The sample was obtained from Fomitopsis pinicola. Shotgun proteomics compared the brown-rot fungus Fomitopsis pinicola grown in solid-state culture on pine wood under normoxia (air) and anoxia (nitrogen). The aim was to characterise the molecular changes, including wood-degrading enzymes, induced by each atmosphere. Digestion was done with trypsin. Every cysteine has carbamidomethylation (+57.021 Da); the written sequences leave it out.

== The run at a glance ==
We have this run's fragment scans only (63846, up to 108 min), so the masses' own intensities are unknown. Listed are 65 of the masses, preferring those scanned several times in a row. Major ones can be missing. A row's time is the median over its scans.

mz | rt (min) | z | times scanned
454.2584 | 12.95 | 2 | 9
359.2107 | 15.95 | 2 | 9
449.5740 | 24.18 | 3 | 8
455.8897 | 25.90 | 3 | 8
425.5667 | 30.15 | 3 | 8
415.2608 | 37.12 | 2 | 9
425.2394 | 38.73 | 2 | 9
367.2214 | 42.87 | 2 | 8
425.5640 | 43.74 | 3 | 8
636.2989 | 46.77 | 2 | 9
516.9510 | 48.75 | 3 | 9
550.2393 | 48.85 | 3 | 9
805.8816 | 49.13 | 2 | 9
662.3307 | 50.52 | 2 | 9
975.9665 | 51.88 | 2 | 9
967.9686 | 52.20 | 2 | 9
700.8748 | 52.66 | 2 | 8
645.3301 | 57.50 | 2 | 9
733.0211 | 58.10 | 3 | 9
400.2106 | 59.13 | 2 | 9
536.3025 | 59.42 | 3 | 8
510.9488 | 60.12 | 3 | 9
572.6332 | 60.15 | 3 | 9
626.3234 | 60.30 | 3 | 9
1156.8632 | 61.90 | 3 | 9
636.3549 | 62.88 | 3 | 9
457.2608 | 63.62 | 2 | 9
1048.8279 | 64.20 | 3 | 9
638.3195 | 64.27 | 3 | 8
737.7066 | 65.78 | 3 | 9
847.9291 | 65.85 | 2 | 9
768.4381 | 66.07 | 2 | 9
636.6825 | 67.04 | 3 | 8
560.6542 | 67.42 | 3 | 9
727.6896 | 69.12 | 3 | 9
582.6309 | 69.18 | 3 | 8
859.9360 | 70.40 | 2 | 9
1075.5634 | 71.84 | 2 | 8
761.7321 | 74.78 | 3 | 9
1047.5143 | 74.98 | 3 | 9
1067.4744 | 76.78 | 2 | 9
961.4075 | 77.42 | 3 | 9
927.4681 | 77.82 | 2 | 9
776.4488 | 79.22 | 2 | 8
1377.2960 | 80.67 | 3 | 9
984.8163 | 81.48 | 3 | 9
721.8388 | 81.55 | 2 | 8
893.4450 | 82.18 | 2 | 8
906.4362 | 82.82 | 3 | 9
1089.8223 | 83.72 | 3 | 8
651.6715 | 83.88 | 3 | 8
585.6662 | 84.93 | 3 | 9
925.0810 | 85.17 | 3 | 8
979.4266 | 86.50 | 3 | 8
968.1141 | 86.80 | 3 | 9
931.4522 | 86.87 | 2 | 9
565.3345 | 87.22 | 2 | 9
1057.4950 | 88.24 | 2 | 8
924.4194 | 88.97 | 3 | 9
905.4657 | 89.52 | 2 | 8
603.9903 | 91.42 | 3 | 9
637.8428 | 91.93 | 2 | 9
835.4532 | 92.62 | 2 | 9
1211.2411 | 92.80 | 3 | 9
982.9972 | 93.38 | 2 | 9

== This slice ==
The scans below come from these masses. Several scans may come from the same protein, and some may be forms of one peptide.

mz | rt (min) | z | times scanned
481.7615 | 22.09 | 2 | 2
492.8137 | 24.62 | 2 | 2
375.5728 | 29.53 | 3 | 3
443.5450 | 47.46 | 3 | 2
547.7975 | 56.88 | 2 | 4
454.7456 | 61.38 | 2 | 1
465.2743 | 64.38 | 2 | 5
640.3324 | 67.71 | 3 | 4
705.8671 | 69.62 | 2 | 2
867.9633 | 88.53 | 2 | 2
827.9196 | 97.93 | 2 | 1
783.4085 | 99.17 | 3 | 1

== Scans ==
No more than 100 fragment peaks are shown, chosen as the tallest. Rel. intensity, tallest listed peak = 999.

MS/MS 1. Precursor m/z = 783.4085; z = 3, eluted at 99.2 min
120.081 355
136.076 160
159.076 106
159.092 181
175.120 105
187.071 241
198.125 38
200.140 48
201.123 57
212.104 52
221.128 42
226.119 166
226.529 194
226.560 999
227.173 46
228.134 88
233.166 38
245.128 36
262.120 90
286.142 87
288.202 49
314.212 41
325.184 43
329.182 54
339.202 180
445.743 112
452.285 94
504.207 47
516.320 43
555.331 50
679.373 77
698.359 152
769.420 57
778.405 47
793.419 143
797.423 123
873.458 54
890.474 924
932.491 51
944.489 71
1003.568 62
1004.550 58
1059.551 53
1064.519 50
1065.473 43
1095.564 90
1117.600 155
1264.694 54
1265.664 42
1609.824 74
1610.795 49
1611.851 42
Putative peptide: DAVPQLIMDVFNLPNYEVLR with an M+2 precursor
How sure: 40%
Other candidates: DAVPQ[Deamidated]LIMDVFNLPNYEVLR with an M+1 precursor (prob. 35%); DAVPQLIMDVFN[Deamidated]LPNYEVLR with an M+1 precursor (prob. 15%)
The extra dalton could be deamidation or an isotope peak.
Protein: WW domain-containing protein (FOMPIDRAFT_162140, S8EGH5, Fomitopsis schrenkii)
Labelled peaks for the first candidate: [(890.474, "y7"), (120.081, "immonium F"), (187.071, "b2"), (339.202, "internal PQL"), (226.119, "internal PQ"), (136.076, "immonium Y"), (1117.600, "y9"), (698.359, "internal PQLIMD"), (793.419, "y6"), (445.743, "y7^2+"), (159.076, "a2"), (175.120, "y1"), (452.285, "internal PQLI"), (262.120, "internal FN"), (228.134, "internal NL"), (286.142, "b3"), (679.373, "y5"), (1609.824, "y13"), (1003.568, "y8"), (873.458, "y7-17"), (212.104, "internal PN"), (288.202, "y2"), (200.140, "internal NL-28"), (504.207, "internal PNYE"), (516.320, "y4"), (198.125, "internal PQ-28")]

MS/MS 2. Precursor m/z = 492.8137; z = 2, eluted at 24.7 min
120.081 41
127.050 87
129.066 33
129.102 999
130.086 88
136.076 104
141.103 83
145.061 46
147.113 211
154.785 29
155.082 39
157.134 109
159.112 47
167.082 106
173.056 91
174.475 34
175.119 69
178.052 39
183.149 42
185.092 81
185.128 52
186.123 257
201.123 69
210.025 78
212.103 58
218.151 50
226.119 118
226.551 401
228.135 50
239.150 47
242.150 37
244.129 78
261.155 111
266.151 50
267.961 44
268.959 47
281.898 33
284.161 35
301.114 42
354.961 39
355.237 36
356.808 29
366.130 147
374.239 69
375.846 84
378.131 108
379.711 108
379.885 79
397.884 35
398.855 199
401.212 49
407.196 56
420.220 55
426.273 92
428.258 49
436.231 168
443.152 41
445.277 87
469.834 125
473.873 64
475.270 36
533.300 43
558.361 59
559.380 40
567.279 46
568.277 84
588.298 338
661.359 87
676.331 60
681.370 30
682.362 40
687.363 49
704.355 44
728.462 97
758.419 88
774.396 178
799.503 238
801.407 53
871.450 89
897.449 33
Putative peptide: GKAGLLALNK
How sure: 99%
Protein: ATP-citrate synthase (DAEQUDRAFT_811794, A0A165Q2G3, Daedalea quercina)
Labelled peaks: [(129.102, "y1-18"), (186.123, "b2"), (799.503, "y8"), (147.113, "y1"), (261.155, "y2"), (728.462, "y7"), (130.086, "y1-17"), (445.277, "y4"), (244.129, "y2-17"), (374.239, "y3"), (558.361, "y5"), (239.150, "b3-18")]

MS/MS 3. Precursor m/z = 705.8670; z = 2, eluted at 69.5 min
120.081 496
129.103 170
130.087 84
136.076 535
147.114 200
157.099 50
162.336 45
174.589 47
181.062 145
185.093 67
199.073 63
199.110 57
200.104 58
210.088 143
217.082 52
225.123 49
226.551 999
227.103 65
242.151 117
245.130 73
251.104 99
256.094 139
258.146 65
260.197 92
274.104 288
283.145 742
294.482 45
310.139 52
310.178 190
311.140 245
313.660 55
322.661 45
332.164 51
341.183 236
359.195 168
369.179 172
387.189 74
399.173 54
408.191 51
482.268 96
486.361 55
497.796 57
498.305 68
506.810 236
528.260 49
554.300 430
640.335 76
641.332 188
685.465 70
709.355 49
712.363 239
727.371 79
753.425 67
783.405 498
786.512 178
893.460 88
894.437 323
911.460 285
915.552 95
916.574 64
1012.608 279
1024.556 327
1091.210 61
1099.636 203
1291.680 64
Putative peptide: ESGLLQAASPFYK
How sure: 99%
Protein: WW domain-containing protein (FOMPIDRAFT_162140, S8EGH5, Fomitopsis schrenkii)
Labelled peaks: [(136.076, "immonium Y"), (783.405, "y7"), (120.081, "immonium F"), (554.300, "y4"), (1024.556, "y9"), (894.437, "y8-17"), (274.104, "b3"), (911.460, "y8"), (712.363, "y6"), (147.114, "y1"), (310.178, "y2"), (641.332, "y5"), (369.179, "b4-18"), (129.103, "y1-18"), (359.195, "a4"), (256.094, "b3-18"), (242.151, "internal LQ"), (482.268, "b5-18"), (893.460, "y8-18"), (130.087, "y1-17"), (387.189, "b4"), (245.130, "internal PF"), (185.093, "internal SP"), (258.146, "internal SGL"), (199.073, "b2-18"), (200.104, "internal QA"), (217.082, "b2"), (332.164, "internal SPF"), (408.191, "internal PFY"), (157.099, "internal SP-28")]
Another precursor seems to contribute: FYSPETAQLILK, charge 2, m/z 705.39; its peaks: y2 260.197, b2 311.140, y6 685.465, y7 786.512, y8 915.552, y9 1012.608, y10 1099.636

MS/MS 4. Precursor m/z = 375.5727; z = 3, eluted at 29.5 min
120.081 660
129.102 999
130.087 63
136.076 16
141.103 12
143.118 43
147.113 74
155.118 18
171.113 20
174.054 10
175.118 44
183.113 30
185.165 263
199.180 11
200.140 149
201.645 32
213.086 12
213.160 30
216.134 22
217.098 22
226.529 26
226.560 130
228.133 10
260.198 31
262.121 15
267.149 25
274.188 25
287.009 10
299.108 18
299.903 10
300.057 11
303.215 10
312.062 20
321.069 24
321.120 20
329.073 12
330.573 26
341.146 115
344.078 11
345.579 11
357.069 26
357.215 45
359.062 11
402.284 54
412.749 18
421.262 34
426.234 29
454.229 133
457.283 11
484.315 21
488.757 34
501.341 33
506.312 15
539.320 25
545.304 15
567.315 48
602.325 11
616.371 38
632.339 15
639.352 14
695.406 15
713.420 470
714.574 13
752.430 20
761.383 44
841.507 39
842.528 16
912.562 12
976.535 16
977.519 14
Putative peptide: LVAKPDQLIK
How sure: 99%
Protein: ATP-citrate synthase (DAEQUDRAFT_811794, A0A165Q2G3, Daedalea quercina)
Labelled peaks: [(129.102, "y1-18"), (713.420, "y6"), (185.165, "a2"), (454.229, "internal PDQL"), (341.146, "internal PDQ"), (147.113, "y1"), (130.087, "y1-17"), (567.315, "internal PDQLI"), (357.215, "y6^2+"), (841.507, "y7"), (616.371, "y5"), (421.262, "y7^2+"), (501.341, "y4"), (260.198, "y2"), (213.160, "b2"), (484.315, "y4-17"), (752.430, "b7"), (412.749, "y7-17^2+"), (695.406, "y6-18"), (506.312, "y9^2+"), (912.562, "y8")]

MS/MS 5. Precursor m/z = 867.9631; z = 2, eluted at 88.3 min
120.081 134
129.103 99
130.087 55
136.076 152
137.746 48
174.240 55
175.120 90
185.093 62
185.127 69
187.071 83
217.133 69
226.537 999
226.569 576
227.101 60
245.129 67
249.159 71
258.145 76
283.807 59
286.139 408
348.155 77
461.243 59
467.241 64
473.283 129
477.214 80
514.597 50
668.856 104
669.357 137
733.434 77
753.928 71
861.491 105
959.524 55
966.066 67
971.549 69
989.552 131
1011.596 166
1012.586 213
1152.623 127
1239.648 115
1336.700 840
Putative peptide: ADVLPSYQQFIGQLR
How sure: 99%
Protein: WW domain-containing protein (FOMPIDRAFT_162140, S8EGH5, Fomitopsis schrenkii)
Labelled peaks: [(1336.700, "y11"), (286.139, "b3"), (136.076, "immonium Y"), (669.357, "y11^2+ M+1"), (120.081, "immonium F"), (989.552, "y8"), (473.283, "y4"), (1152.623, "y9"), (1239.648, "y10"), (861.491, "y7"), (668.856, "y11^2+"), (175.120, "y1"), (187.071, "b2"), (733.434, "y6"), (348.155, "internal PSY"), (258.145, "a3"), (185.093, "internal PS")]

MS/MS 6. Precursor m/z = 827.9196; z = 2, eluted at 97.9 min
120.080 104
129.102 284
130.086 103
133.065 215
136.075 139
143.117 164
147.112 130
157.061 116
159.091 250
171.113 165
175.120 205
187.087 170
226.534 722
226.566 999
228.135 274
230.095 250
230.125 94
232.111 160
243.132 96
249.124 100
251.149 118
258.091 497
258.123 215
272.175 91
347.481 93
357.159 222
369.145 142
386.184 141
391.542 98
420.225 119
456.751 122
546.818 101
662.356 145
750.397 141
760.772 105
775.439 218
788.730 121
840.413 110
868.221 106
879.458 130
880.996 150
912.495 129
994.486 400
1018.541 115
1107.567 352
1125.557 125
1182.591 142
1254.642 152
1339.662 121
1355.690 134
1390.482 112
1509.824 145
Putative peptide: GLETFIDESEFVLR
How sure: 99%
Protein: mRNA 3'-end-processing protein RNA14 (FOMPIDRAFT_1163712, S8FN90, Fomitopsis schrenkii)
Labelled peaks: [(994.486, "y8"), (1107.567, "y9"), (175.120, "y1"), (171.113, "b2"), (143.117, "a2"), (1254.642, "y10"), (1355.690, "y11"), (879.458, "y7"), (120.080, "immonium F")]

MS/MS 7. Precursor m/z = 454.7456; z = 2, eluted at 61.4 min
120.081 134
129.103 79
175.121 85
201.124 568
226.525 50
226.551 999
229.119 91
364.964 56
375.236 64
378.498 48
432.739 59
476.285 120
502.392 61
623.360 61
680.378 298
Putative peptide: DLGFTLSR
How sure: 99%
Protein: mRNA 3'-end-processing protein RNA14 (FOMPIDRAFT_1163712, S8FN90, Fomitopsis schrenkii)
Labelled peaks: [(201.124, "a2"), (680.378, "y6"), (120.081, "immonium F"), (476.285, "y4"), (229.119, "b2"), (175.121, "y1"), (375.236, "y3"), (623.360, "y5")]

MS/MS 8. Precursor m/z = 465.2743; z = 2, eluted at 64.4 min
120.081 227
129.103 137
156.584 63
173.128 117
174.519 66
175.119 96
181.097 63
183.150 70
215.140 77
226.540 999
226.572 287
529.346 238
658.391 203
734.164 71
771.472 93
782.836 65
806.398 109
Putative peptide: ASLEALLGR
How sure: 99%
Protein: WW domain-containing protein (FOMPIDRAFT_162140, S8EGH5, Fomitopsis schrenkii)
Labelled peaks: [(529.346, "y5"), (658.391, "y6"), (175.119, "y1"), (771.472, "y7")]

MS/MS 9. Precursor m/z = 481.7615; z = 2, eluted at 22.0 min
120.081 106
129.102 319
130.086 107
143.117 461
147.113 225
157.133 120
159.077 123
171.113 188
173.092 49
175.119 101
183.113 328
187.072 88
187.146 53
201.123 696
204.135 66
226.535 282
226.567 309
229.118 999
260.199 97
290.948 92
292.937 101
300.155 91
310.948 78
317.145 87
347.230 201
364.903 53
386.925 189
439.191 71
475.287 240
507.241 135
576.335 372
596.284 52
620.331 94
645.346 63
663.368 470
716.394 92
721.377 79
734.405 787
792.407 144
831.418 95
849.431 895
Putative peptide: LDASTGASLK
How sure: 99%
Protein: ATP-citrate synthase (DAEQUDRAFT_811794, A0A165Q2G3, Daedalea quercina)
Labelled peaks: [(229.118, "b2"), (849.431, "y9"), (734.405, "y8"), (201.123, "a2"), (663.368, "y7"), (576.335, "y6"), (129.102, "y1-18"), (475.287, "y5"), (147.113, "y1"), (347.230, "y3"), (159.077, "internal AS"), (130.086, "y1-17"), (260.199, "y2"), (831.418, "y9-18"), (716.394, "y8-18"), (300.155, "b3"), (187.072, "internal DA"), (317.145, "internal ASTG")]

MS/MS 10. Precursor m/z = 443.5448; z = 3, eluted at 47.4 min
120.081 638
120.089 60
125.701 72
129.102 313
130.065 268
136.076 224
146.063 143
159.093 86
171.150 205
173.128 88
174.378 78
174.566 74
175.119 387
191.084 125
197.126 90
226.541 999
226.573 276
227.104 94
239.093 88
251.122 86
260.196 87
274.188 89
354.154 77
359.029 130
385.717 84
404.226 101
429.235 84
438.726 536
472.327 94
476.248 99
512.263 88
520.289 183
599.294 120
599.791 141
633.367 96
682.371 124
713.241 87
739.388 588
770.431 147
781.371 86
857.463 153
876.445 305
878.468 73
Putative peptide: MSSFHGNFFVR
How sure: 99%
Protein: WW domain-containing protein (FOMPIDRAFT_162140, S8EGH5, Fomitopsis schrenkii)
Labelled peaks: [(120.081, "immonium F"), (739.388, "y6"), (438.726, "y7^2+"), (175.119, "y1"), (876.445, "y7"), (599.791, "y10^2+ M+1"), (191.084, "a2"), (682.371, "y5"), (599.294, "y10^2+"), (404.226, "y3-17"), (274.188, "y2"), (512.263, "y8^2+")]

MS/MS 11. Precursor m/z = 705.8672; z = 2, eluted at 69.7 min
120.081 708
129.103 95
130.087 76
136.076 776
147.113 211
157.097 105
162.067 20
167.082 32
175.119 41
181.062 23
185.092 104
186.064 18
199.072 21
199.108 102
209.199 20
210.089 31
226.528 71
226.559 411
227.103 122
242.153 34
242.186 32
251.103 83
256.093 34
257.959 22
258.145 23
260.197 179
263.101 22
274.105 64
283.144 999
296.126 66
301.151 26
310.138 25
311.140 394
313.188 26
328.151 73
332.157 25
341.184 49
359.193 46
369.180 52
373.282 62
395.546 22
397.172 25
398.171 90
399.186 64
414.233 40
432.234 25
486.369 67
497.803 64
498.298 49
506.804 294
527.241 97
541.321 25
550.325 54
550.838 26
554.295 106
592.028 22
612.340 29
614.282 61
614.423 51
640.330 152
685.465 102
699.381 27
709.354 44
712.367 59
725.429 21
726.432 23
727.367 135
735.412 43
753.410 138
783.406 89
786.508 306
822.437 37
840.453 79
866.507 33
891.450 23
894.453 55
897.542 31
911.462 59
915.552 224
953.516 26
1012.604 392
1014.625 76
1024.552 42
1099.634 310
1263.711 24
The same precursor as scan 3 and at about the same time. Recurring here: scan 3's b3, y1, y4, y6, y7, y8 and y9.
Putative peptide: ESGLLQAASPFYK
How sure: 99%
Protein: WW domain-containing protein (FOMPIDRAFT_162140, S8EGH5, Fomitopsis schrenkii)
Labelled peaks: [(136.076, "immonium Y"), (120.081, "immonium F"), (147.113, "y1"), (554.295, "y4"), (129.103, "y1-18"), (783.406, "y7"), (130.087, "y1-17"), (274.105, "b3"), (911.462, "y8"), (712.367, "y6"), (369.180, "b4-18"), (1024.552, "y9"), (256.093, "b3-18"), (313.188, "internal LQA"), (258.145, "internal SGL"), (199.072, "b2-18")]
Another precursor seems to contribute: FYSPETAQLILK, charge 2, m/z 705.39; its peaks: y2 260.197, b2 311.140, y3 373.282, b3 398.171, y4 486.369, y5 614.423, y6 685.465, y7 786.508, y8 915.552, y9 1012.604, y10 1099.634

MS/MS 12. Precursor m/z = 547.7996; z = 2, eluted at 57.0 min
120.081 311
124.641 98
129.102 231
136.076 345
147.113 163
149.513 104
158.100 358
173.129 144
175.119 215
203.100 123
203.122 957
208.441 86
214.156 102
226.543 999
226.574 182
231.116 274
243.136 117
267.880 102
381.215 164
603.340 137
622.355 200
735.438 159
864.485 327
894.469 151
Putative peptide: MVEILQAYK
How sure: 99%
Protein: WW domain-containing protein (FOMPIDRAFT_162140, S8EGH5, Fomitopsis schrenkii)
Labelled peaks: [(203.122, "a2"), (136.076, "immonium Y"), (864.485, "y7"), (231.116, "b2"), (129.102, "y1-18"), (622.355, "y5"), (381.215, "y3"), (147.113, "y1"), (735.438, "y6"), (243.136, "internal EI")]

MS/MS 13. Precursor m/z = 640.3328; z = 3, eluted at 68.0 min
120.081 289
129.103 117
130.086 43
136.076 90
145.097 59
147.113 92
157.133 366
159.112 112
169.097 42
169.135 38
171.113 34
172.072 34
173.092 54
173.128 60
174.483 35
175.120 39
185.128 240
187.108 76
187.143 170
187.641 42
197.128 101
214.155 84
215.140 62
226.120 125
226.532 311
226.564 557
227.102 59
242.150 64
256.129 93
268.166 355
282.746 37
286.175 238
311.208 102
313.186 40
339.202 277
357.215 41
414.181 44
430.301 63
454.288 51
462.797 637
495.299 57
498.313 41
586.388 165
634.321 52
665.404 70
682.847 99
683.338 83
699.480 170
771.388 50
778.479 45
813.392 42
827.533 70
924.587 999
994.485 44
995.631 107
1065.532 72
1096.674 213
Putative peptide: no confident match
Part of the spectrum fits: ALTAPQLGVVALK, charge 2, m/z 640.90; its peaks: y1 147.113, b2 185.128, b3 286.175, b4 357.215, y4 430.301, y6 586.388, y7 699.480, y8 827.533, y9 924.587, y10 995.631, y11 1096.674

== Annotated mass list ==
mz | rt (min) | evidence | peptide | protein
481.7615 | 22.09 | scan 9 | LDASTGASLK | ATP-citrate synthase (A0A165Q2G3)
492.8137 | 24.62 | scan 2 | GKAGLLALNK | ATP-citrate synthase (A0A165Q2G3)
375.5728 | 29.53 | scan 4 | LVAKPDQLIK | ATP-citrate synthase (A0A165Q2G3)
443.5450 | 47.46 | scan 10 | MSSFHGNFFVR | WW domain-containing protein (S8EGH5)
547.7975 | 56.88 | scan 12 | MVEILQAYK | WW domain-containing protein (S8EGH5)
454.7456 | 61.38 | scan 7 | DLGFTLSR | mRNA 3'-end-processing protein RNA14 (S8FN90)
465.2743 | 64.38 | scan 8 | ASLEALLGR | WW domain-containing protein (S8EGH5)
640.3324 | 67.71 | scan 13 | unlabelled | -
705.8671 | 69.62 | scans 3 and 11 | ESGLLQAASPFYK | WW domain-containing protein (S8EGH5)
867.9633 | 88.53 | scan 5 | ADVLPSYQQFIGQLR | WW domain-containing protein (S8EGH5)
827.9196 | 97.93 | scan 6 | GLETFIDESEFVLR | mRNA 3'-end-processing protein RNA14 (S8FN90)
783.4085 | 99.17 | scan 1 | DAVPQLIMDVFNLPNYEVLR with an M+2 precursor (uncertain) | WW domain-containing protein (S8EGH5)

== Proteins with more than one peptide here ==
- Scans 1, 3, 5, 8, 10, 11 and 12: 6 peptides of WW domain-containing protein (FOMPIDRAFT_162140, S8EGH5, Fomitopsis schrenkii). These scans cover residues 434-442, 504-516, 600-610, 711-719, 841-860 and 920-934 of its 942 residues.
- Scans 2, 4 and 9: 3 peptides of ATP-citrate synthase (DAEQUDRAFT_811794, A0A165Q2G3, Daedalea quercina). These scans cover residues 69-78, 81-90 and 305-314 of its 1153 residues.
- Scans 6 and 7: 2 peptides of mRNA 3'-end-processing protein RNA14 (FOMPIDRAFT_1163712, S8FN90, Fomitopsis schrenkii). These scans cover residues 541-554 and 640-647 of its 841 residues.